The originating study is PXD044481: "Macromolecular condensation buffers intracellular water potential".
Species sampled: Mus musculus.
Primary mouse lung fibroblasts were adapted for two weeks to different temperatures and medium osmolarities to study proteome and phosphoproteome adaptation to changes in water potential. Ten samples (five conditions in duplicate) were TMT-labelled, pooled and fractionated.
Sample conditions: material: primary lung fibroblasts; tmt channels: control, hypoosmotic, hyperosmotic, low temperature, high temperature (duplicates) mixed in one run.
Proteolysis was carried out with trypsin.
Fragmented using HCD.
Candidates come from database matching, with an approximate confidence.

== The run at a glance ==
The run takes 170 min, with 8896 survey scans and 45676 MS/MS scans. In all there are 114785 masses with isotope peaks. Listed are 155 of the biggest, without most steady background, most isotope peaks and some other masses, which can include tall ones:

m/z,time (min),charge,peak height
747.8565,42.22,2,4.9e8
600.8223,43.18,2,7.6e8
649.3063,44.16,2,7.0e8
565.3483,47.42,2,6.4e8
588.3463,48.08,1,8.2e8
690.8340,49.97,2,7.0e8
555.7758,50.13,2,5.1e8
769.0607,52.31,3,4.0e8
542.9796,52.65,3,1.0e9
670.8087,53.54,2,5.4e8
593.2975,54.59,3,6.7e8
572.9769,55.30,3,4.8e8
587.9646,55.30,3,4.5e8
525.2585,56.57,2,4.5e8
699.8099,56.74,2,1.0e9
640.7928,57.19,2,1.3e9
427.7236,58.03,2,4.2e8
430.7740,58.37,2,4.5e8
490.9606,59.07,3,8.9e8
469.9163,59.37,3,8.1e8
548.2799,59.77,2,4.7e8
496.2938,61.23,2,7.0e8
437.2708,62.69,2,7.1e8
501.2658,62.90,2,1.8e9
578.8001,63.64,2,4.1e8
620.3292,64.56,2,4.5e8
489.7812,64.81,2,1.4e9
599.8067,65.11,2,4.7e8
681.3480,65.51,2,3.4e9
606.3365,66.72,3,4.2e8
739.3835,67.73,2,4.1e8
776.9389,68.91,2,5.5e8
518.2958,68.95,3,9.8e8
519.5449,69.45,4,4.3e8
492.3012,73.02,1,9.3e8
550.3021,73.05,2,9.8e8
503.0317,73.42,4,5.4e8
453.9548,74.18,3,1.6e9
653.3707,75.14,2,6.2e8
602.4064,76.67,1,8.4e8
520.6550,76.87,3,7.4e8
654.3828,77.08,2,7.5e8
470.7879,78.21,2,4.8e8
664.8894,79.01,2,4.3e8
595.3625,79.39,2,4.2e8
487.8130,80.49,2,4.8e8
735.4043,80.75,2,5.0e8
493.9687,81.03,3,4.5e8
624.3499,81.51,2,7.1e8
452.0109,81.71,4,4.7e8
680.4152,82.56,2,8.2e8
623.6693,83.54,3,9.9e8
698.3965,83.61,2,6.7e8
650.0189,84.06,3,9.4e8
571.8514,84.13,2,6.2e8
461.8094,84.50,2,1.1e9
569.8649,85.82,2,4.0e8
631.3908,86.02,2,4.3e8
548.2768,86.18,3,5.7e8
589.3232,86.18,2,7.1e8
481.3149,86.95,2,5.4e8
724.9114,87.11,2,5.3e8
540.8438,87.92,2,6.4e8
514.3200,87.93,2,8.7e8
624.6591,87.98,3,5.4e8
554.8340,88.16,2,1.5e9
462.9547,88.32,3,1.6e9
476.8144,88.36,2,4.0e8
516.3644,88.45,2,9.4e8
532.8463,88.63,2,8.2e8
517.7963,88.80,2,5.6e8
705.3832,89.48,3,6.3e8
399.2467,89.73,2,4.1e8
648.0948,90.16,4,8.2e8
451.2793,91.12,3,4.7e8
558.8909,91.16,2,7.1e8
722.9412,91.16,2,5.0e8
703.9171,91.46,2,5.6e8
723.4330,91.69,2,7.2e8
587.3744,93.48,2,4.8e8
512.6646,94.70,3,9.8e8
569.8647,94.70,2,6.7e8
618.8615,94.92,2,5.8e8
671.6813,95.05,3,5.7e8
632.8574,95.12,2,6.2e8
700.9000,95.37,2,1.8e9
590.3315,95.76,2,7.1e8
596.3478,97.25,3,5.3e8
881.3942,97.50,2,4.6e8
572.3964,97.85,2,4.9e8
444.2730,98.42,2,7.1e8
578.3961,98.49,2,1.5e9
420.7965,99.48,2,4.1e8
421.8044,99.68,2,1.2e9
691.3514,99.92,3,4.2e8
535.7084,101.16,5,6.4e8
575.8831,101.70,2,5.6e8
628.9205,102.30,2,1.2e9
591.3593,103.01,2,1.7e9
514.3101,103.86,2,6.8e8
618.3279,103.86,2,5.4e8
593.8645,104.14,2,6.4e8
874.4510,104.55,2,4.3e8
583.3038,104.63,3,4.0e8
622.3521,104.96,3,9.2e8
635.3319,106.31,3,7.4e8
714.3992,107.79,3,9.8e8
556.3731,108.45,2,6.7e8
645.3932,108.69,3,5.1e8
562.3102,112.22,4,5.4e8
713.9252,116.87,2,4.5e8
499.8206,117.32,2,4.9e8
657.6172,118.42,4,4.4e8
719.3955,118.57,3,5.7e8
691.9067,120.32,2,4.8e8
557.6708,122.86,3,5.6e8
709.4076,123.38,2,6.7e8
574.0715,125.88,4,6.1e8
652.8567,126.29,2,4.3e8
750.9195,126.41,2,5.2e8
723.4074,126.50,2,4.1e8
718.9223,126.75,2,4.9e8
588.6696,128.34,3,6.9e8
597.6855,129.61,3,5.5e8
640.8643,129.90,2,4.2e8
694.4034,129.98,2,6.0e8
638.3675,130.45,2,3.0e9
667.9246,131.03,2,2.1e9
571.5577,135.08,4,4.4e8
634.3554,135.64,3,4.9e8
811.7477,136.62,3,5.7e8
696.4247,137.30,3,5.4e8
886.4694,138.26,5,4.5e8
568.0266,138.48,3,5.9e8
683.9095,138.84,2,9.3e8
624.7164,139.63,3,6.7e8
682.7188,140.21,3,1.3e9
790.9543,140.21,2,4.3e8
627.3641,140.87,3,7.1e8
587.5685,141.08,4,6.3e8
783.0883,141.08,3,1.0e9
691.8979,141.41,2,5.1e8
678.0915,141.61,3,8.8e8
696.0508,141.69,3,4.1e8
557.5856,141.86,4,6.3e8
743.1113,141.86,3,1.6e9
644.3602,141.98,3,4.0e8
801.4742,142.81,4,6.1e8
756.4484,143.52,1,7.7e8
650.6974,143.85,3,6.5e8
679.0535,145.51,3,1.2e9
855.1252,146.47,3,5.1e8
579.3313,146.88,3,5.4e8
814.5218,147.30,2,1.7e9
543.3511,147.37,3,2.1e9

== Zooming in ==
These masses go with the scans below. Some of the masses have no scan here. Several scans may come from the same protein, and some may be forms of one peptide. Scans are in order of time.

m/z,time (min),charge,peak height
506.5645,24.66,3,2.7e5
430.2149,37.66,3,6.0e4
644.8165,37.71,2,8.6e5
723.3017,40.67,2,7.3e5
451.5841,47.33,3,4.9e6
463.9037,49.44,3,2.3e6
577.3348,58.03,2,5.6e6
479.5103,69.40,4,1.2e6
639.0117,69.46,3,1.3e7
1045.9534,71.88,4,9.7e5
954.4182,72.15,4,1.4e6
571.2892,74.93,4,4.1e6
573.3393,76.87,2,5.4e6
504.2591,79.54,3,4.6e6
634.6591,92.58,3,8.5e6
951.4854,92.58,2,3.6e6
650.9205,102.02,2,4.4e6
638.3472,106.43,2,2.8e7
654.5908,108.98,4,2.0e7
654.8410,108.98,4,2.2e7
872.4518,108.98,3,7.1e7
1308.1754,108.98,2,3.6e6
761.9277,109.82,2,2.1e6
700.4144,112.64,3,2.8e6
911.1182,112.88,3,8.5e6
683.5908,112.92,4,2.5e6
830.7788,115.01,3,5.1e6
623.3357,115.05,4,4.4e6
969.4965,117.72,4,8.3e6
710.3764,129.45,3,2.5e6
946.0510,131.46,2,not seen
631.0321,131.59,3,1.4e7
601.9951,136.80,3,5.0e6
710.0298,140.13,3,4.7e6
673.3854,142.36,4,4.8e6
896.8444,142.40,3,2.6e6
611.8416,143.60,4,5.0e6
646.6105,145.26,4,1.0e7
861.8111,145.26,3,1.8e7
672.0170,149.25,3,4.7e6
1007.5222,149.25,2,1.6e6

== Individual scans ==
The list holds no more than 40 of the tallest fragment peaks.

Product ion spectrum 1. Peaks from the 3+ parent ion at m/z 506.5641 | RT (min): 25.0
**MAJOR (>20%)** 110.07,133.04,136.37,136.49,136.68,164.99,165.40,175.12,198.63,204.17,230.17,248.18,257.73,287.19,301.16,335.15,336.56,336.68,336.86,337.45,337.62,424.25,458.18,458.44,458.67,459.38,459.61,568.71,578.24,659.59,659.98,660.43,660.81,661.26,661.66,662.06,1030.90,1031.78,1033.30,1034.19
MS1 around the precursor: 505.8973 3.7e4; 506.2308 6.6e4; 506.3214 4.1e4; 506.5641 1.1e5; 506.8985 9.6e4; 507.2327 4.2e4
Best match: (tmt)-GHC(cam)QDINEC(cam)R
Est. probability: 0.98
Source protein: Latent-transforming growth factor beta-binding protein 2 (Ltbp2, O08999)
Annotation:
ion	m/z
immonium H	110.07
immonium C(cam)	133.04
y1	175.12
tag ion	230.17
b1	287.19
y2	335.15
b2	424.25
y4	578.24

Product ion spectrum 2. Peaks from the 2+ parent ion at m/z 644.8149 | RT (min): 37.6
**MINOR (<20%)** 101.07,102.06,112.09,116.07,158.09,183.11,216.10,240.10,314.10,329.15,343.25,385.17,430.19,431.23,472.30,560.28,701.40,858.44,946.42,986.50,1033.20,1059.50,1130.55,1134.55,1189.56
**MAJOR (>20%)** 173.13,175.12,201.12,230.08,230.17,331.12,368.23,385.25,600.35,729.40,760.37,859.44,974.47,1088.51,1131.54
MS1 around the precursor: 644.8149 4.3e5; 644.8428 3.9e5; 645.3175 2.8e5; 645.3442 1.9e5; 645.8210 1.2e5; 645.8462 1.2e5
Best match: VTNDVC(cam)SQPLR
Est. probability: 0.90
Source protein: Latent-transforming growth factor beta-binding protein 2 (Ltbp2, O08999)
Annotation:
ion	m/z
immonium Q	101.07
immonium R-NH3	112.09
y1-NH3	158.09
a2	173.13
y1	175.12
b2-H2O	183.11
b2	201.12
TN internal	216.10
ND internal	230.08
NDV internal	329.15
TND internal	331.12
y3-NH3	368.23
y3	385.25
b4	430.19
y5	600.35
y6	760.37
y7	859.44
y8	974.47
y9	1088.51
y10	1189.56

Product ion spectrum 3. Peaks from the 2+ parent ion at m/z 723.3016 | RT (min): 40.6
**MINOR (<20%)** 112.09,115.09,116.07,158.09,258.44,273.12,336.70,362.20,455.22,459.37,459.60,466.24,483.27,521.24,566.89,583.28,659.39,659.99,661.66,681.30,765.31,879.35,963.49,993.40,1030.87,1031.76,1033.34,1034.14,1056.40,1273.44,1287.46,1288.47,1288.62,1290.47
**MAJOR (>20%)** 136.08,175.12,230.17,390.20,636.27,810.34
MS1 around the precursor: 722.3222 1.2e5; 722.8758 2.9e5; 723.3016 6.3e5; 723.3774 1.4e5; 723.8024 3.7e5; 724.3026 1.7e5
Best match: (tmt)-C(cam)MDENNYDR
Est. probability: 0.99
Source protein: Coiled-coil-helix-coiled-coil-helix domain-containing protein 7 (Chchd7, Q8K2Q5)
Annotation:
ion	m/z
immonium R-NH3	112.09
immonium Y	136.08
y1-NH3	158.09
y1	175.12
tag ion	230.17
y2-NH3	273.12
a1	362.20
b1	390.20
b2	521.24
b3	636.27
y5	681.30
b4	765.31
y6	810.34
b5	879.35
b6	993.40
y8	1056.40

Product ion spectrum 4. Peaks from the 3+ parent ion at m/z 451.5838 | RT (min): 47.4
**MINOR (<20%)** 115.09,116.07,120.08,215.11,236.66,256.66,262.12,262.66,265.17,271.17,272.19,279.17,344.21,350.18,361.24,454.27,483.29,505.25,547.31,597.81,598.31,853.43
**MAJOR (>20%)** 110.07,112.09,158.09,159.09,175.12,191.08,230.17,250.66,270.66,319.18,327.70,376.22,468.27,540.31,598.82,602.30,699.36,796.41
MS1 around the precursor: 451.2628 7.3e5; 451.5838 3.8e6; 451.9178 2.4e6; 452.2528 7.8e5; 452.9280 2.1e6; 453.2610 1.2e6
Best match: (tmt)-NRGPPPSWGR
Est. probability: 0.99
Source protein: Serine/arginine-rich splicing factor 3 (Srsf3, P84104)
Annotation:
ion	m/z
immonium R-NH3	112.09
y1-NH3	158.09
immonium W	159.09
y1	175.12
y2-NH3	215.11
tag ion	230.17
b2 2+	250.66
b3-NH3 2+	270.66
b3 2+	279.17
b4-NH3 2+	319.18
b4 2+	327.70
b1	344.21
y6 2+	350.18
b5 2+	376.22
b7 2+	468.27
b2-NH3	483.29
y4	505.25
b3-NH3	540.31
y5	602.30
y6	699.36
y7	796.41
y8	853.43

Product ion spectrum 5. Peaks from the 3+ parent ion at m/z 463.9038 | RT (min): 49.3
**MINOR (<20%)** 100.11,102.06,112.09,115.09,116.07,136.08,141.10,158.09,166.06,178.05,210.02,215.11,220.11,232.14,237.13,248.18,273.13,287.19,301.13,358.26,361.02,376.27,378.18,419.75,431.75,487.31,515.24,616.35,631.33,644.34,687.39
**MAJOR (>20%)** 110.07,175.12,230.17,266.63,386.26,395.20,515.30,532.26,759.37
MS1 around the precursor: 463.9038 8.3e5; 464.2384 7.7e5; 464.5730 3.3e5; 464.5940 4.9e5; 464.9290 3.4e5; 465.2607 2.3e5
Best match: (tmt)-GVEEDVHYGR
Est. probability: 0.99
Source protein: Kinase (Itpkb, B2RXC2)
Annotation:
ion	m/z
immonium E	102.06
immonium H	110.07
immonium R-NH3	112.09
immonium Y	136.08
y1-NH3	158.09
y1	175.12
y2-NH3	215.11
tag ion	230.17
y2	232.14
VH internal	237.13
y4 2+	266.63
HY-CO internal	273.13
b1	287.19
HY internal	301.13
a2	358.26
y3-NH3	378.18
b2	386.26
y3	395.20
a3	487.31
y4-NH3	515.24
b3	515.30
y4	532.26
a4	616.35
y5	631.33
b4	644.34
b5	759.37

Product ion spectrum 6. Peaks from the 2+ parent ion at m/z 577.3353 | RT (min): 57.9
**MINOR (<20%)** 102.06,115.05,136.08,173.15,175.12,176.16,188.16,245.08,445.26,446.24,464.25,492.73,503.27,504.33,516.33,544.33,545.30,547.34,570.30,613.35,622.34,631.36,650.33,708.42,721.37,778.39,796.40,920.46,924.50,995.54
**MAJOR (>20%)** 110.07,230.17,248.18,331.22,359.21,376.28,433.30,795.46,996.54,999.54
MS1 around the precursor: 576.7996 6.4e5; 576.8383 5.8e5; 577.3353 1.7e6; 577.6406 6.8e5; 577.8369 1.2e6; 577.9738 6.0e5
Best match: (tmt)-ESGFAGK(tmt)
Est. probability: 0.99
Source protein: GMP synthase [glutamine-hydrolyzing] (Gmps, Q3THK7)
Annotation:
ion	m/z
immonium E	102.06
tag ion	230.17
a1	331.22
b1	359.21
y1	376.28
y2	433.30
b2	446.24
b3	503.27
y3	504.33
a4	622.34
b4	650.33
y5	708.42
b5	721.37
b6	778.39
y6	795.46

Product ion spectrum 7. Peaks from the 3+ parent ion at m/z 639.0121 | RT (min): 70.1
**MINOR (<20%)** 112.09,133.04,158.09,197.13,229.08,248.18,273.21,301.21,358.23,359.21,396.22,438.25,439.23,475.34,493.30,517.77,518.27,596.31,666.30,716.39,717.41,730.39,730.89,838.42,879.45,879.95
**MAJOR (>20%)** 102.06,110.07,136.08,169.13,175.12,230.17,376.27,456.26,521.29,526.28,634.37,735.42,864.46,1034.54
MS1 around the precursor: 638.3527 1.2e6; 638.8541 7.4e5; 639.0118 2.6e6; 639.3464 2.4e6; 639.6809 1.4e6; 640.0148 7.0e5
Best match: (tmt)-AGYLTEPVNREPPSR
Est. probability: 0.99
Source protein: Glycerol-3-phosphate dehydrogenase, mitochondrial (Gpd2, Q64521)
Annotation:
ion	m/z
immonium E	102.06
immonium R-NH3	112.09
immonium Y	136.08
y1-NH3	158.09
PV-CO internal	169.13
y1	175.12
PV internal	197.13
tag ion	230.17
a1	273.21
b1	301.21
b2	358.23
y3	359.21
y4-H2O	438.25
y4-NH3	439.23
y4	456.26
a3	493.30
y9-NH3 2+	517.77
y9-NH3 2+ 13C	518.27
b3	521.29
y9 2+	526.28
PVNRE internal	596.31
b4	634.37
b5-H2O	717.41
b11 2+	730.39
b11 2+ 13C	730.89
b5	735.42
y7-NH3	838.42
b6	864.46
y9-NH3	1034.54

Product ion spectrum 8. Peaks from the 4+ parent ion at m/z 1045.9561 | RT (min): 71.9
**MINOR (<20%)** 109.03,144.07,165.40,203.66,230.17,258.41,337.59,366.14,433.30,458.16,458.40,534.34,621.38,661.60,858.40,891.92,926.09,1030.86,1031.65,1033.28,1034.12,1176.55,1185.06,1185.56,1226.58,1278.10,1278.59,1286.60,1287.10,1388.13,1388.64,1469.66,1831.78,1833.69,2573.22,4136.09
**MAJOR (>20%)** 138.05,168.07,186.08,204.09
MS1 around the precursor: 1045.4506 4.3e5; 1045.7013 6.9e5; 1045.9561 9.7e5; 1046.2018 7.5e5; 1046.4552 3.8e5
Best match: (tmt)-C(cam)IGRDEC(cam)WC(cam)PANSTGK(tmt) with an N-glycan of about 1810 Da, composition not settled, taking the precursor as the M+2 isotope peak
Est. probability: 0.90
Source protein: Latent-transforming growth factor beta-binding protein 2 (Ltbp2, O08999)
Annotation:
ion	m/z
oxonium HexNAc fragment	138.05
oxonium HexNAc fragment	144.07
oxonium HexNAc-2H2O	168.07
oxonium HexNAc-H2O	186.08
oxonium HexNAc	204.09
tag ion	230.17
oxonium HexHexNAc	366.14
y2	433.30
y3	534.34
y4	621.38
Y0 2+	1185.06
Y0 2+ 13C	1185.56
Y1 2+	1286.60
Y1 2+ 13C	1287.10
Y2 2+	1388.13

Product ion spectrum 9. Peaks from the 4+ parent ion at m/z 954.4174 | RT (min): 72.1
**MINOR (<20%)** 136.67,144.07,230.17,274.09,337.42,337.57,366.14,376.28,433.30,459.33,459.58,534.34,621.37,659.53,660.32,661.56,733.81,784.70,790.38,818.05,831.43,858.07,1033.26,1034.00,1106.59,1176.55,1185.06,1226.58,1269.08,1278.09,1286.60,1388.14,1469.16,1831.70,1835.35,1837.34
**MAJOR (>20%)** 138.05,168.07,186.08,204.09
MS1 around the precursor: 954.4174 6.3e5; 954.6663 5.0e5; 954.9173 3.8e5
Best match: (tmt)-C(cam)IGRDEC(cam)WC(cam)PANSTGK(tmt) carrying about 1445 Da of N-glycan of unsettled composition, taking the precursor as the M+1 isotope peak
Est. probability: 0.90
Source protein: Latent-transforming growth factor beta-binding protein 2 (Ltbp2, O08999)
Annotation:
ion	m/z
oxonium HexNAc fragment	138.05
oxonium HexNAc fragment	144.07
oxonium HexNAc-2H2O	168.07
oxonium HexNAc-H2O	186.08
oxonium HexNAc	204.09
tag ion	230.17
oxonium HexHexNAc	366.14
y1	376.28
y2	433.30
y3	534.34
y4	621.37
b9 2+	733.81
Y0 3+	790.38
b5	831.43
Y1 3+	858.07
Y0 2+	1185.06
Y1 2+	1286.60
Y2 2+	1388.14
Y3 2+	1469.16

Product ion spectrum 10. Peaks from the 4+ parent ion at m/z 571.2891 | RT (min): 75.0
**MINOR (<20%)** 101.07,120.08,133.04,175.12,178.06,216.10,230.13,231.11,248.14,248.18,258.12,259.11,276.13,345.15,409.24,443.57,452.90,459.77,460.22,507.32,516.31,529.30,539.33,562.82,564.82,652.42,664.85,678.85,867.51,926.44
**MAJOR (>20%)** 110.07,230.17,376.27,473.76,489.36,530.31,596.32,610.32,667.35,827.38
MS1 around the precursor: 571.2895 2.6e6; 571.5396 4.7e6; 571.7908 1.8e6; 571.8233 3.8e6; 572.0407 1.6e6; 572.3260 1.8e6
Best match: (tmt)-DDK(tmt)ELC(cam)HVC(cam)C(cam)MK(tmt)
Est. probability: 0.99
Source protein: Disintegrin and metalloproteinase domain-containing protein 10 (Adam10, O35598)
Annotation:
ion	m/z
immonium H	110.07
immonium C(cam)	133.04
tag ion	230.17
y1	376.27
b3 2+	409.24
b7 3+	452.90
b2	460.22
b4 2+	473.76
y2	507.32
b5 2+	530.31
b6 2+	610.32
y3	667.35
b7 2+	678.85
y4	827.38
y5	926.44

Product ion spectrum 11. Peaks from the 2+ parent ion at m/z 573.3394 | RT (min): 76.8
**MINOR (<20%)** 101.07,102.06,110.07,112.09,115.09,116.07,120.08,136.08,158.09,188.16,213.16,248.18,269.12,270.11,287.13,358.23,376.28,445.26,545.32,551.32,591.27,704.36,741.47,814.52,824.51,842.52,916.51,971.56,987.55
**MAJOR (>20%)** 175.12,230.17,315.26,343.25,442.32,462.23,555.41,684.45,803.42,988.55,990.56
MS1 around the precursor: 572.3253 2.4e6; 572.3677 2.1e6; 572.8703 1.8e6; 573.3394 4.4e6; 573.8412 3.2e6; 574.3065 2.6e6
Best match: (tmt)-IVLEGTER
Est. probability: 0.99
Source protein: Guanine nucleotide exchange factor C9orf72 homolog (C9orf72, Q6DFW0)
Annotation:
ion	m/z
immonium E	102.06
immonium R-NH3	112.09
y1-NH3	158.09
y1	175.12
VL internal	213.16
tag ion	230.17
y2-NH3	287.13
a1	315.26
b1	343.25
b2	442.32
y4	462.23
b3	555.41
y5	591.27
b4	684.45
y6	704.36
b5	741.47
y7	803.42
a6	814.52
b6-H2O	824.51
b6	842.52
b7	971.56

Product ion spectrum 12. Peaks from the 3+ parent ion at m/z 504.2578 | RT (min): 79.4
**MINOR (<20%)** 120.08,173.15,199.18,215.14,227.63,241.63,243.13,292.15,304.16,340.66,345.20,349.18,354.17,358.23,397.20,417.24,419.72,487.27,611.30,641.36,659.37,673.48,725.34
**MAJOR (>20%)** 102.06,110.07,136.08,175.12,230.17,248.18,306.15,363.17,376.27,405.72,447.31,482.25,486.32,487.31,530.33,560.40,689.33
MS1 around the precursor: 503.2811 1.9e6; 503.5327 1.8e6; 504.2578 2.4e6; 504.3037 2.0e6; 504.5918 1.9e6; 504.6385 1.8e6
Best match: (tmt)-QESDYEILER
Est. probability: 0.99
Source protein: Isoleucine--tRNA ligase, cytoplasmic (Iars1, Q8BU30)
Annotation:
ion	m/z
immonium E	102.06
immonium Y	136.08
y1	175.12
tag ion	230.17
y2	304.16
b1	358.23
y3	417.24
b2	487.27
y4	530.33
y5-H2O	641.36
y5	659.37
b4	689.33
Probable co-eluting peptide: (tmt)-DHENIIIAK(tmt)/3 at m/z 504.30, with y1 376.27, y2 447.31, b2 482.25, y3 560.40, b3 611.30, y4 673.48, b4 725.34

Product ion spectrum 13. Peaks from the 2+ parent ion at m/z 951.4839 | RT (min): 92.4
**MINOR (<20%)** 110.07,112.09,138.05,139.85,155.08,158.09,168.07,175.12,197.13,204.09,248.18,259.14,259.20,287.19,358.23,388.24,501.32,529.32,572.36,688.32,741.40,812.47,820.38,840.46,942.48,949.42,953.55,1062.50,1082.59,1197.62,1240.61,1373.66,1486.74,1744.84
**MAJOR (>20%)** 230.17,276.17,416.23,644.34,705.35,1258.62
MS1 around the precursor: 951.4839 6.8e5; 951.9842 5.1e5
Best match: (tmt)-GELDPVLEDNSVETR
Est. probability: 0.99
Source protein: Latent-transforming growth factor beta-binding protein 2 (Ltbp2, O08999)
Annotation:
ion	m/z
immonium R-NH3	112.09
y1-NH3	158.09
y1	175.12
PV internal	197.13
tag ion	230.17
y2-NH3	259.14
a1	259.20
y2	276.17
b1	287.19
a2	388.24
b2	416.23
a3	501.32
b3	529.32
b4	644.34
y6-NH3	688.32
y6	705.35
b5	741.40
a6	812.47
y7	820.38
b6	840.46
parent-H2O 2+	942.48
y8	949.42
b7	953.55
y9	1062.50
b8	1082.59
b9	1197.62
y11-H2O	1240.61
y11	1258.62
y12	1373.66
y13	1486.74

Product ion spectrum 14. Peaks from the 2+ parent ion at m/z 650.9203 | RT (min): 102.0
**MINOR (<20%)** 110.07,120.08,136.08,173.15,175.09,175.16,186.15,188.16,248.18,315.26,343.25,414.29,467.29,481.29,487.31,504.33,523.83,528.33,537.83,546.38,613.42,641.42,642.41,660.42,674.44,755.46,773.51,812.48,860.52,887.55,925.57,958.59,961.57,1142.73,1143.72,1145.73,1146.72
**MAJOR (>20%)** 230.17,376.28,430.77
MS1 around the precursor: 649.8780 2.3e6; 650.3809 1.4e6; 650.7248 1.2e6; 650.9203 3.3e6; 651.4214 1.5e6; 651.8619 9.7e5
Best match: (tmt)-IANLNGLK(tmt)
Est. probability: 0.99
Source protein: Dynein axonemal light chain 1 (Dnal1, Q05A62)
Annotation:
ion	m/z
tag ion	230.17
a1	315.26
b1	343.25
y1	376.28
b2	414.29
b3	528.33
y3	546.38
a4	613.42
b4	641.42
parent-NH3 2+	642.41
y4	660.42
b5	755.46
y5	773.51
b6	812.48
y6	887.55
b7	925.57
y7	958.59

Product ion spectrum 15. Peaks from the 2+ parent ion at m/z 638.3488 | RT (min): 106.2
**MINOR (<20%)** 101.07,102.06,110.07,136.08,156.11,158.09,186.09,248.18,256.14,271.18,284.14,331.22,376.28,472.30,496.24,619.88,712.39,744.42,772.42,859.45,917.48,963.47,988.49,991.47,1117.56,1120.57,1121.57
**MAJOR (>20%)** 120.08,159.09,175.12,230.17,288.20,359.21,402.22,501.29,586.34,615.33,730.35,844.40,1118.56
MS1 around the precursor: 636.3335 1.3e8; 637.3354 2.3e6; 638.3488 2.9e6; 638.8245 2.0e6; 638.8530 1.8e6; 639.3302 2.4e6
Best match: (tmt)-ELNWSELR
Est. probability: 0.99
Source protein: Glycerol-3-phosphate dehydrogenase, mitochondrial (Gpd2, Q64521)
Annotation:
ion	m/z
immonium E	102.06
y1-NH3	158.09
immonium W	159.09
y1	175.12
tag ion	230.17
y2-NH3	271.18
y2	288.20
a1	331.22
b1	359.21
b2	472.30
b3	586.34
a4	744.42
b4	772.42
b5	859.45
y7	917.48
b6	988.49

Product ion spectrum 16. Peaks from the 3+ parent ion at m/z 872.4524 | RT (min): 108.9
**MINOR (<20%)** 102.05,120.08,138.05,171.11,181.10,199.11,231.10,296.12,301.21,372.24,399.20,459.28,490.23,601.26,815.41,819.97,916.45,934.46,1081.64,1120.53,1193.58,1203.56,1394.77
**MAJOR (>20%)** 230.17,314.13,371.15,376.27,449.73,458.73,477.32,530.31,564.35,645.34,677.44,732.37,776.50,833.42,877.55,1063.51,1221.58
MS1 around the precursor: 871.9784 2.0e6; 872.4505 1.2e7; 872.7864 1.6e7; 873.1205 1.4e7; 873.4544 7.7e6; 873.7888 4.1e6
Best match: (tmt)-AASADSTTEGTPTDGFTVLSTK(tmt)
Est. probability: 0.99
Source protein: Core histone macro-H2A.1 (Macroh2a1, Q9QZQ8)
Annotation:
ion	m/z
immonium E	102.05
immonium F	120.08
TP-CO internal	171.11
TP-H2O internal	181.10
TP internal	199.11
tag ion	230.17
TE internal	231.10
PTD-H2O internal	296.12
b1	301.21
PTD internal	314.13
PTDG internal	371.15
b2	372.24
y1	376.27
b3	459.28
y2	477.32
b4	530.31
y3	564.35
b5	645.34
y4	677.44
b6	732.37
y5	776.50
b7-H2O	815.41
b7	833.42
y6	877.55
b8-H2O	916.45
b8	934.46
b9	1063.51
y8	1081.64
b10	1120.53
a11	1193.58
b11-H2O	1203.56
b11	1221.58
y11	1394.77

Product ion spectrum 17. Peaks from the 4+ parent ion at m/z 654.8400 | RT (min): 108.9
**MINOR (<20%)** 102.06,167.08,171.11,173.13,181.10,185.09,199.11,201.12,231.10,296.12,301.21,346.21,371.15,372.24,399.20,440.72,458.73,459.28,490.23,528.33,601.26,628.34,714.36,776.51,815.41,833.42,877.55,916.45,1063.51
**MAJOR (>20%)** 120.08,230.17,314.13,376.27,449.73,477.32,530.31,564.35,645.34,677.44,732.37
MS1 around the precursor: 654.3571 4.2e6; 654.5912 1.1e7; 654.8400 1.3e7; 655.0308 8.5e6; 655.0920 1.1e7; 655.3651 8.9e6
Best match: (tmt)-AASADSTTEGTPTDGFTVLSTK(tmt) selected as M+1
Est. probability: 0.99
Source protein: Core histone macro-H2A.1 (Macroh2a1, Q9QZQ8)
Annotation:
ion	m/z
immonium E	102.06
immonium F	120.08
TP-CO internal	171.11
TV-CO internal	173.13
TP-H2O internal	181.10
TP internal	199.11
TV internal	201.12
tag ion	230.17
TE internal	231.10
PTD-H2O internal	296.12
b1	301.21
PTD internal	314.13
PTDG internal	371.15
b2	372.24
y1	376.27
b3	459.28
y2	477.32
b4	530.31
y3	564.35
b5	645.34
y4	677.44
b6-H2O	714.36
b6	732.37
y5	776.51
b7-H2O	815.41
b7	833.42
y6	877.55
b8-H2O	916.45
b9	1063.51

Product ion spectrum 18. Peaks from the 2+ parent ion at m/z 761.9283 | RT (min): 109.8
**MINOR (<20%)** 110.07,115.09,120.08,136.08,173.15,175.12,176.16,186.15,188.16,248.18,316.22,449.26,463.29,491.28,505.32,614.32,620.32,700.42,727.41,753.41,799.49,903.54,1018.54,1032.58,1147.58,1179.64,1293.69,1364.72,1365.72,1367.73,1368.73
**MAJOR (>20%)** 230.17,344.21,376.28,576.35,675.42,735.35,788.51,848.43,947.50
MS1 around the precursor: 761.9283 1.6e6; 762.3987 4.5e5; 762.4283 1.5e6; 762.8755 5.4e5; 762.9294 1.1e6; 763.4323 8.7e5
Best match: (tmt)-NFEDIVAEK(tmt)
Est. probability: 0.99
Source protein: CWF19-like protein 2 (Cwf19l2, Q8BG79)
Annotation:
ion	m/z
immonium F	120.08
tag ion	230.17
a1	316.22
b1	344.21
y1	376.28
a2	463.29
b2	491.28
y2	505.32
y3	576.35
b3	620.32
y4	675.42
b4	735.35
parent-NH3 2+	753.41
y5	788.51
b5	848.43
y6	903.54
b6	947.50
b7	1018.54
y7	1032.58
b8	1147.58
y8	1179.64

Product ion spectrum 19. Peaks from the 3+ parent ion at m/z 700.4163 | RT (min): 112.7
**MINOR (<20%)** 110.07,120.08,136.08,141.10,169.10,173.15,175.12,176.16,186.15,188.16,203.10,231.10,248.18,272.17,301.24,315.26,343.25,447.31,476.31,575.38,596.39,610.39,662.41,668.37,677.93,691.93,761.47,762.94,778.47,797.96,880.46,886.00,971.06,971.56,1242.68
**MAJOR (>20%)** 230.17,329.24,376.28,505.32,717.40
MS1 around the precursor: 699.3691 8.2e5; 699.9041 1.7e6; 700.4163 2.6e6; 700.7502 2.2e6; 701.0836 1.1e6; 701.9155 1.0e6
Best match: (tmt)-VFVSVTK(tmt)YPDEK(tmt)
Est. probability: 0.99
Source protein: Ceramide synthase 5 (Cers5, Q9D6K9)
Annotation:
ion	m/z
immonium F	120.08
immonium Y	136.08
tag ion	230.17
a1	301.24
b1	329.24
y1	376.28
b2	476.31
y2	505.32
b3	575.38
b7 2+	610.39
b4	662.41
b8 2+	691.93
y4	717.40
b5	761.47
y9 2+	762.94
b10 2+	797.96
y5	880.46
y11 2+	886.00

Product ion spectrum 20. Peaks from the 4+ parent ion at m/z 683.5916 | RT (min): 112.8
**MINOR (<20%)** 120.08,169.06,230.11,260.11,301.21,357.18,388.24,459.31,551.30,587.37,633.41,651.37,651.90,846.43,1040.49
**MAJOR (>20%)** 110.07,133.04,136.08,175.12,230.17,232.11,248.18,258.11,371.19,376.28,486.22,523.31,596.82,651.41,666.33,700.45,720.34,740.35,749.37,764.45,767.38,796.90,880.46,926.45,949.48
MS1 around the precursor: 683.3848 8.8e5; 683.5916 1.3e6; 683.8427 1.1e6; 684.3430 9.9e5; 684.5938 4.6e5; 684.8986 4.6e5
Best match: (tmt)-ASYDTLC(cam)VLDGDK(tmt)DSINC(cam)AR
Est. probability: 0.99
Source protein: Ubiquitin carboxyl-terminal hydrolase 9X (Usp9x, P70398)
Annotation:
ion	m/z
immonium C(cam)	133.04
immonium Y	136.08
y1	175.12
tag ion	230.17
C(cam)V-CO internal	232.11
C(cam)V internal	260.11
b1	301.21
b2	388.24
a3	523.31
b3	551.30
y8 2+	596.82
b4	666.33
y6	720.34
y11 2+	740.35
b5-H2O	749.37
b5	767.38
y12 2+	796.90
y13 2+	846.43
b6	880.46
y14 2+	926.45
b7	1040.49

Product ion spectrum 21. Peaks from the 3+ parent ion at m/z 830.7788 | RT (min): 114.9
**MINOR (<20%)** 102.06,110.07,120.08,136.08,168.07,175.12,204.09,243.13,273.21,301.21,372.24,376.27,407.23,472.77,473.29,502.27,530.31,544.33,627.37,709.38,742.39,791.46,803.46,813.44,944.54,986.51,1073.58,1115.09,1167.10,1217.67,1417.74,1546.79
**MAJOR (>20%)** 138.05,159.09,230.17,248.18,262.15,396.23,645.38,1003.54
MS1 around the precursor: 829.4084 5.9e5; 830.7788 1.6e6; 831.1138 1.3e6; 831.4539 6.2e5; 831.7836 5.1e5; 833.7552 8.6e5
Best match: (tmt)-AATATWIEAETLPDK(tmt)GDSR
Est. probability: 0.99
Source protein: Latent-transforming growth factor beta-binding protein 2 (Ltbp2, O08999)
Annotation:
ion	m/z
immonium E	102.06
immonium W	159.09
y1	175.12
tag ion	230.17
IE internal	243.13
y2	262.15
a1	273.21
b1	301.21
b2	372.24
y5 2+	396.23
b3	473.29
y7 2+	502.27
DK(tmt)G internal	530.31
b4	544.33
b5-H2O	627.37
b5	645.38
y11 2+	709.38
PDK(tmt)GD internal	742.39
y5	791.46
b6-H2O	813.44
b7	944.54
y7-NH3	986.51
y7	1003.54
b8	1073.58
b17 2+	1115.09
y9	1217.67
y11	1417.74
y12	1546.79

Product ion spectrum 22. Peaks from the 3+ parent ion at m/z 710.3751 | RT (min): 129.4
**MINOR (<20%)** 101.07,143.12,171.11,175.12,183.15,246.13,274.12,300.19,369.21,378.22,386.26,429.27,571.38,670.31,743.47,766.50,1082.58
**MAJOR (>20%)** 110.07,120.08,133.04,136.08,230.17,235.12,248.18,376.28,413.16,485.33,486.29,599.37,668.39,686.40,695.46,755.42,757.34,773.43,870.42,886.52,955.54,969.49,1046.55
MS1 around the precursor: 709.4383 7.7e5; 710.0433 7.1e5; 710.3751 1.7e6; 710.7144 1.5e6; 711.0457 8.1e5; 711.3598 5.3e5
Best match: (tmt)-AGAGLSSLC(cam)LVLSTRPHC(cam) selected as M+1
Est. probability: 0.99
Source protein: Putative hydrolase DDAH2 (Ddah2, Q99LD8)
Annotation:
ion	m/z
immonium H	110.07
immonium C(cam)	133.04
GL-CO internal	143.12
GL internal	171.11
tag ion	230.17
PH internal	235.12
LC(cam)-CO internal	246.13
LC(cam) internal	274.12
VLS internal	300.19
y3	413.16
b3	429.27
b4	486.29
a5	571.38
b5	599.37
b6-H2O	668.39
y5	670.31
b6	686.40
b7-H2O	755.42
y6	757.34
b7	773.43
y7	870.42
b8	886.52
y8	969.49
b9	1046.55
y9	1082.58

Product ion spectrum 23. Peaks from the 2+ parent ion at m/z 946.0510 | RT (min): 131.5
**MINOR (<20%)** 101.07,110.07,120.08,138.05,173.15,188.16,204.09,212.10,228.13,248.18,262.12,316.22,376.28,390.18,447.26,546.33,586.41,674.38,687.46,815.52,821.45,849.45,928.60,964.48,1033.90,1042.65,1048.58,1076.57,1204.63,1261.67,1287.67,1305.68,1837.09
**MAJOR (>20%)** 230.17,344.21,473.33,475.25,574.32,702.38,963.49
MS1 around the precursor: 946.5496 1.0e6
Best match: (tmt)-NMVQFNLQTLPK(tmt)
Est. probability: 0.99
Source protein: Eukaryotic translation initiation factor 3 subunit D (Eif3d, O70194)
Annotation:
ion	m/z
immonium Q	101.07
immonium F	120.08
VQ internal	228.13
tag ion	230.17
FN internal	262.12
a1	316.22
b1	344.21
y1	376.28
QFN internal	390.18
a2	447.26
y2	473.33
b2	475.25
a3	546.33
b3	574.32
y3	586.41
a4	674.38
y4	687.46
b4	702.38
y5	815.52
a5	821.45
b5	849.45
y6	928.60
b6	963.49
y7	1042.65
a7	1048.58
b7	1076.57
b8	1204.63
b9-H2O	1287.67
b9	1305.68

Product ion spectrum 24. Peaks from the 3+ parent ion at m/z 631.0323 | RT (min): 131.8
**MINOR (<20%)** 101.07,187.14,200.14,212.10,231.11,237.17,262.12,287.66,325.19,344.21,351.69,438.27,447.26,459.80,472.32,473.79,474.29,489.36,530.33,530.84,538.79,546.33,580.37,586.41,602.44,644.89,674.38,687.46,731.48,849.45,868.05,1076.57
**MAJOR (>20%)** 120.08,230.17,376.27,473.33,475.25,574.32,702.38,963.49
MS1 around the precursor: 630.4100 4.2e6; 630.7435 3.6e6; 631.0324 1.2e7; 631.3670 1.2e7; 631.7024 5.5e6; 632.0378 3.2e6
The same neutral mass as scan 23, at another charge and at about the same time. The peaks in common include that scan's b4, b5, b6, b7, y1, y2, y3 and y4.
Best match: (tmt)-NMVQFNLQTLPK(tmt)
Est. probability: 0.99
Source protein: Eukaryotic translation initiation factor 3 subunit D (Eif3d, O70194)
Annotation:
ion	m/z
immonium Q	101.07
immonium F	120.08
tag ion	230.17
y2 2+	237.17
FN internal	262.12
b1	344.21
y1	376.27
a2	447.26
y2	473.33
b2	475.25
a3	546.33
b3	574.32
y3	586.41
a4	674.38
y4	687.46
b4	702.38
b5	849.45
b6	963.49
b7	1076.57

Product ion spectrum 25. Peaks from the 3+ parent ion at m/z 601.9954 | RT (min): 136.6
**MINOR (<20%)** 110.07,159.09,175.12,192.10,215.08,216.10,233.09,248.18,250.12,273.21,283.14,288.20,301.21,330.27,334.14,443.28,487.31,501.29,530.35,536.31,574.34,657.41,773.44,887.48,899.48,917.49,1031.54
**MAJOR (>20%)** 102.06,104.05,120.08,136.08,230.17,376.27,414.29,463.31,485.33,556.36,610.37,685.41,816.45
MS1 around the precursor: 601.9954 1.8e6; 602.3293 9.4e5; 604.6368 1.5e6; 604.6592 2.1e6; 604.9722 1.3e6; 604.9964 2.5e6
Best match: (tmt)-ALAAEMTNYFSK(tmt)
Est. probability: 0.99
Source protein: Activating signal cointegrator 1 complex subunit 3 (Ascc3, E9PZJ8)
Annotation:
ion	m/z
immonium E	102.06
immonium M	104.05
immonium F	120.08
immonium Y	136.08
MT-H2O internal	215.08
TN internal	216.10
tag ion	230.17
MT internal	233.09
a1	273.21
b1	301.21
y1	376.27
b2	414.29
y2	463.31
b3	485.33
b4	556.36
y3	610.37
a5	657.41
b5	685.41
y4	773.44
b6	816.45
y5	887.48
b7-H2O	899.48
b7	917.49
b8	1031.54

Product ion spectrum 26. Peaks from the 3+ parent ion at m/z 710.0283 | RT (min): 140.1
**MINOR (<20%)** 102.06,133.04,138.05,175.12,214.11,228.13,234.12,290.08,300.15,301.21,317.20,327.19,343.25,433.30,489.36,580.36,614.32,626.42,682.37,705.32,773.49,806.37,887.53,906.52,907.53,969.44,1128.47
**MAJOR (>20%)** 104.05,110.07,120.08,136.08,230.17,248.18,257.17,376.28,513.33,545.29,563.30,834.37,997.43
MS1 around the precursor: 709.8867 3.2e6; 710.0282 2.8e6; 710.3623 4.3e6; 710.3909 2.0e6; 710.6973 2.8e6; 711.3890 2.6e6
Best match: (tmt)-SPMC(cam)EYMINFIHK(tmt)
Est. probability: 0.99
Source protein: Transcriptional enhancer factor TEF-5 (Tead3, P70210) (or a close relative)
Annotation:
ion	m/z
immonium E	102.06
immonium M	104.05
immonium H	110.07
immonium F	120.08
immonium C(cam)	133.04
immonium Y	136.08
IN internal	228.13
tag ion	230.17
y2 2+	257.17
C(cam)E internal	290.08
b1	317.20
y1	376.28
y2	513.33
b3	545.29
y3	626.42
b4	705.32
y4	773.49
a5	806.37
b5	834.37
y5	887.53
a6	969.44
b6	997.43
b7	1128.47

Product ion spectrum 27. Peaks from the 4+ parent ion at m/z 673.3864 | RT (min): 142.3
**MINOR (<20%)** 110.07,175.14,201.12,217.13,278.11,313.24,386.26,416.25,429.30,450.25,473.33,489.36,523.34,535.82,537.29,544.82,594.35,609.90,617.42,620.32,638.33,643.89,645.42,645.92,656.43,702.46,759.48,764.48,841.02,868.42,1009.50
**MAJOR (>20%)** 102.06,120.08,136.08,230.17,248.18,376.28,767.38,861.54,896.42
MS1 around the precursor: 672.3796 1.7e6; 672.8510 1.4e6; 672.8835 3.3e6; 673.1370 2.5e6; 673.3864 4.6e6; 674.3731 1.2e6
Best match: (tmt)-GYSTEEIYNLAK(tmt)PFGALK(tmt) selected as M+2
Est. probability: 0.95
Source protein: Zinc finger protein 638 (Znf638, Q61464)
Annotation:
ion	m/z
immonium E	102.06
immonium F	120.08
immonium Y	136.08
tag ion	230.17
YN internal	278.11
y1	376.28
AK(tmt) internal	429.30
b2	450.25
y2	489.36
b3	537.29
y7 2+	609.90
y4	617.42
b4-H2O	620.32
b4	638.33
y8 2+	645.42
y8 2+ 13C	645.92
NLAK(tmt) internal	656.43
y5	764.48
b5	767.38
y6	861.54
a6	868.42
b6	896.42
b7	1009.50

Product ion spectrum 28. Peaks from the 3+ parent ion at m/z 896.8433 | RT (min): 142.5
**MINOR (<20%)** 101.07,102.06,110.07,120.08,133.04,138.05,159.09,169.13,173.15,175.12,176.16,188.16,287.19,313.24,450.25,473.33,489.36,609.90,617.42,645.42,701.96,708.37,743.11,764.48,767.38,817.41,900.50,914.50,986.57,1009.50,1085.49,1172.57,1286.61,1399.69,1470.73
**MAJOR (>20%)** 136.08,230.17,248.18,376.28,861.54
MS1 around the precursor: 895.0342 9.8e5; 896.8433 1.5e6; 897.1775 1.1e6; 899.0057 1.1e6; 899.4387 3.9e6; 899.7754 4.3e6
Best match: (tmt)-GYSTEEIYNLAK(tmt)PFGALK(tmt)
Est. probability: 0.99
Source protein: Zinc finger protein 638 (Znf638, Q61464)
Annotation:
ion	m/z
immonium E	102.06
immonium F	120.08
immonium Y	136.08
tag ion	230.17
b1	287.19
y1	376.28
b2	450.25
y2	489.36
y7 2+	609.90
y4	617.42
y8 2+	645.42
y9 2+	701.96
y5	764.48
b5	767.38
y6	861.54
b12 2+	914.50
b7	1009.50
b8	1172.57
b9	1286.61
b10	1399.69
b11	1470.73

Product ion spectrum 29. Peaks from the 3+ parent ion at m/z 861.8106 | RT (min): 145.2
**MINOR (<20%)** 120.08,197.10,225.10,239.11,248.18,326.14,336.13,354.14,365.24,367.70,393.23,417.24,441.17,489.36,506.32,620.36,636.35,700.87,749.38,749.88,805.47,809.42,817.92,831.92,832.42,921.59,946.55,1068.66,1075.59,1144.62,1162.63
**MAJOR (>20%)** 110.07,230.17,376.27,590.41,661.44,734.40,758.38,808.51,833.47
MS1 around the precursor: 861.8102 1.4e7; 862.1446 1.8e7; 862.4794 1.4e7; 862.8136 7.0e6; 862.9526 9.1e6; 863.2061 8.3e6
Best match: (tmt)-YLNNVIESHTDFIFATIK(tmt)
Est. probability: 0.99
Source protein: Isoleucine--tRNA ligase, cytoplasmic (Iars1, Q8BU30)
Annotation:
ion	m/z
immonium H	110.07
immonium F	120.08
SH-CO internal	197.10
SH internal	225.10
tag ion	230.17
HT internal	239.11
SHT internal	326.14
ESH-H2O internal	336.13
ESH internal	354.14
a1	365.24
y1	376.27
b1	393.23
SHTD internal	441.17
y2	489.36
b2	506.32
y3	590.41
b3	620.36
y4	661.44
b10 2+	700.87
b4	734.40
b11-H2O 2+	749.38
b11-H2O 2+ 13C	749.88
b11 2+	758.38
a5	805.47
y5	808.51
b12 2+	831.92
b12 2+ 13C	832.42
b5	833.47
y6	921.59
b6	946.55
y7	1068.66
b7	1075.59
b8-H2O	1144.62
b8	1162.63

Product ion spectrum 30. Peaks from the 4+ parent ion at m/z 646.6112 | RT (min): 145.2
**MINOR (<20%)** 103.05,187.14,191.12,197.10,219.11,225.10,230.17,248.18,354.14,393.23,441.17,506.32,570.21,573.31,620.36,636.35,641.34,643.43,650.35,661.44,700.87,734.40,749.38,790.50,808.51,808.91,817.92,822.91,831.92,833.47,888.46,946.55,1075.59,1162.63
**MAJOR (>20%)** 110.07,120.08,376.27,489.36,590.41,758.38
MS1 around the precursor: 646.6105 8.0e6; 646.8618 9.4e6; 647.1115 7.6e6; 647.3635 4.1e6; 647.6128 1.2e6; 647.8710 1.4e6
The same neutral mass as scan 29, in a different charge state and at about the same time. The peaks in common include scan 29's b10 2+, b11 2+, b12 2+, y1, y2, y3, y4 and y5.
Best match: (tmt)-YLNNVIESHTDFIFATIK(tmt)
Est. probability: 0.99
Source protein: Isoleucine--tRNA ligase, cytoplasmic (Iars1, Q8BU30)
Annotation:
ion	m/z
immonium H	110.07
immonium F	120.08
FA-CO internal	191.12
SH-CO internal	197.10
FA internal	219.11
SH internal	225.10
tag ion	230.17
ESH internal	354.14
y1	376.27
b1	393.23
SHTD internal	441.17
y2	489.36
b2	506.32
y3	590.41
b3	620.36
b9-H2O 2+	641.34
y4-H2O	643.43
b9 2+	650.35
y4	661.44
b10 2+	700.87
b4	734.40
b11-H2O 2+	749.38
b11 2+	758.38
y5-H2O	790.50
y5	808.51
b12-H2O 2+	822.91
b12 2+	831.92
b5	833.47
b13 2+	888.46
b6	946.55
b7	1075.59
b8	1162.63

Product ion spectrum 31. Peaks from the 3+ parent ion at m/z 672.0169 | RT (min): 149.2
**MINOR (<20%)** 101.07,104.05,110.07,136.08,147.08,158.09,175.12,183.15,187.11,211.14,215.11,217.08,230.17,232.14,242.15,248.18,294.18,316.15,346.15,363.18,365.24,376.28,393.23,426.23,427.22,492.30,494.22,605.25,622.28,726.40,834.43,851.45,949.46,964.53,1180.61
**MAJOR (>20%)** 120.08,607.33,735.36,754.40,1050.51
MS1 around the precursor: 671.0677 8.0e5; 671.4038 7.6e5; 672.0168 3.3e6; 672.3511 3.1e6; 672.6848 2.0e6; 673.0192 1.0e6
Best match: (tmt)-YVDFPITDVLQMMGR
Est. probability: 0.99
Source protein: Activating signal cointegrator 1 complex subunit 3 (Ascc3, E9PZJ8)
Annotation:
ion	m/z
immonium Q	101.07
immonium M	104.05
immonium F	120.08
immonium Y	136.08
y1-NH3	158.09
y1	175.12
PI-CO internal	183.15
PI internal	211.14
y2-NH3	215.11
TD internal	217.08
tag ion	230.17
y2	232.14
LQ internal	242.15
TDV internal	316.15
y3-NH3	346.15
y3	363.18
a1	365.24
b1	393.23
PITD internal	427.22
b2	492.30
y4	494.22
y5-NH3	605.25
b3	607.33
y5	622.28
a4	726.40
y6	735.36
b4	754.40
y7	834.43
b5	851.45
y8	949.46
b6	964.53
y9	1050.51
b8	1180.61

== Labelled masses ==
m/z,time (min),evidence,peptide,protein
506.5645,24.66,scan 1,(tmt)-GHC(cam)QDINEC(cam)R,Ltbp2
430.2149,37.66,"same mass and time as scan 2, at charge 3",VTNDVC(cam)SQPLR,Ltbp2
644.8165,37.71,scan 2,VTNDVC(cam)SQPLR,Ltbp2
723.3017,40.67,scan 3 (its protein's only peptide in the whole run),(tmt)-C(cam)MDENNYDR,Chchd7 (rests on one peptide)
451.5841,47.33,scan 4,(tmt)-NRGPPPSWGR,Srsf3
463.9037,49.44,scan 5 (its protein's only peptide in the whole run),(tmt)-GVEEDVHYGR,Itpkb (rests on one peptide)
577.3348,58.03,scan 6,(tmt)-ESGFAGK(tmt),Gmps
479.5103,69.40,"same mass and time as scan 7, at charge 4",(tmt)-AGYLTEPVNREPPSR,Gpd2
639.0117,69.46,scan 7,(tmt)-AGYLTEPVNREPPSR,Gpd2
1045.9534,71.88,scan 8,"(tmt)-C(cam)IGRDEC(cam)WC(cam)PANSTGK(tmt) carrying about 1810 Da of N-glycan of unsettled composition, taking the precursor as the M+2 isotope peak",Ltbp2
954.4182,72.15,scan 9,"(tmt)-C(cam)IGRDEC(cam)WC(cam)PANSTGK(tmt), glycosylated (about 1445 Da of glycan, composition uncertain), taking the precursor as the M+1 isotope peak",Ltbp2
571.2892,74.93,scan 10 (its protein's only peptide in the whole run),(tmt)-DDK(tmt)ELC(cam)HVC(cam)C(cam)MK(tmt),Adam10 (rests on one peptide)
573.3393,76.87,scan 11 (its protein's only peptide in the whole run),(tmt)-IVLEGTER,C9orf72 (rests on one peptide)
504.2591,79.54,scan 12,(tmt)-QESDYEILER,Iars1
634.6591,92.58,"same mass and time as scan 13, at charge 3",(tmt)-GELDPVLEDNSVETR,Ltbp2
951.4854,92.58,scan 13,(tmt)-GELDPVLEDNSVETR,Ltbp2
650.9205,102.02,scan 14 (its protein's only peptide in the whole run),(tmt)-IANLNGLK(tmt),Dnal1 (rests on one peptide)
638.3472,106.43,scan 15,(tmt)-ELNWSELR,Gpd2
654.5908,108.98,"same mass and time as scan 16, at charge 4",(tmt)-AASADSTTEGTPTDGFTVLSTK(tmt),Macroh2a1
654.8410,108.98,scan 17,(tmt)-AASADSTTEGTPTDGFTVLSTK(tmt) selected as M+1,Macroh2a1
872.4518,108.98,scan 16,(tmt)-AASADSTTEGTPTDGFTVLSTK(tmt),Macroh2a1
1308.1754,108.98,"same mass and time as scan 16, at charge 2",(tmt)-AASADSTTEGTPTDGFTVLSTK(tmt),Macroh2a1
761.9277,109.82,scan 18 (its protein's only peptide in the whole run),(tmt)-NFEDIVAEK(tmt),Cwf19l2 (rests on one peptide)
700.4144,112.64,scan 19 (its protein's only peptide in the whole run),(tmt)-VFVSVTK(tmt)YPDEK(tmt),Cers5 (rests on one peptide)
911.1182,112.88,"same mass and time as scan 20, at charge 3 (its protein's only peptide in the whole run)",(tmt)-ASYDTLC(cam)VLDGDK(tmt)DSINC(cam)AR,Usp9x (rests on one peptide)
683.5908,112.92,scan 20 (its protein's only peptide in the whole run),(tmt)-ASYDTLC(cam)VLDGDK(tmt)DSINC(cam)AR,Usp9x (rests on one peptide)
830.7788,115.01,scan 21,(tmt)-AATATWIEAETLPDK(tmt)GDSR,Ltbp2
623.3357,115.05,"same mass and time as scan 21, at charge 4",(tmt)-AATATWIEAETLPDK(tmt)GDSR,Ltbp2
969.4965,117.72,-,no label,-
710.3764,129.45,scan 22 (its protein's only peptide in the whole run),(tmt)-AGAGLSSLC(cam)LVLSTRPHC(cam) selected as M+1,Ddah2 (rests on one peptide)
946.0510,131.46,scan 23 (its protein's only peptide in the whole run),(tmt)-NMVQFNLQTLPK(tmt),Eif3d (rests on one peptide)
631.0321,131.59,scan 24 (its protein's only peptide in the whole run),(tmt)-NMVQFNLQTLPK(tmt),Eif3d (rests on one peptide)
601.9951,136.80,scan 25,(tmt)-ALAAEMTNYFSK(tmt),Ascc3
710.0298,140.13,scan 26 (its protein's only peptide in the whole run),(tmt)-SPMC(cam)EYMINFIHK(tmt),Tead3 (or a close relative) (rests on one peptide)
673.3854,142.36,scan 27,(tmt)-GYSTEEIYNLAK(tmt)PFGALK(tmt) selected as M+2,Znf638
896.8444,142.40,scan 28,(tmt)-GYSTEEIYNLAK(tmt)PFGALK(tmt),Znf638
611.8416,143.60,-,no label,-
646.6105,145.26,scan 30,(tmt)-YLNNVIESHTDFIFATIK(tmt),Iars1
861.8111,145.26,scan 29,(tmt)-YLNNVIESHTDFIFATIK(tmt),Iars1
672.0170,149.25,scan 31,(tmt)-YVDFPITDVLQMMGR,Ascc3
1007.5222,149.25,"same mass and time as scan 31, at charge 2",(tmt)-YVDFPITDVLQMMGR,Ascc3

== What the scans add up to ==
- Scans 1, 2, 8, 9, 13 and 21: 5 peptides of Latent-transforming growth factor beta-binding protein 2 (Ltbp2, O08999). These scans cover residues 395-410, 481-495, 762-780, 957-966 and 1582-1592 of its 1813 residues.
- Scans 7 and 15: 2 peptides of Glycerol-3-phosphate dehydrogenase, mitochondrial (Gpd2, Q64521). These scans cover residues 43-57 and 580-587 of its 727 residues.
- Scans 12, 29 and 30: 2 peptides of Isoleucine--tRNA ligase, cytoplasmic (Iars1, Q8BU30). These scans cover residues 269-278 and 1021-1038 of its 1262 residues.
- Scans 25 and 31: 2 peptides of Activating signal cointegrator 1 complex subunit 3 (Ascc3, E9PZJ8). These scans cover residues 542-553 and 1676-1690 of its 2198 residues.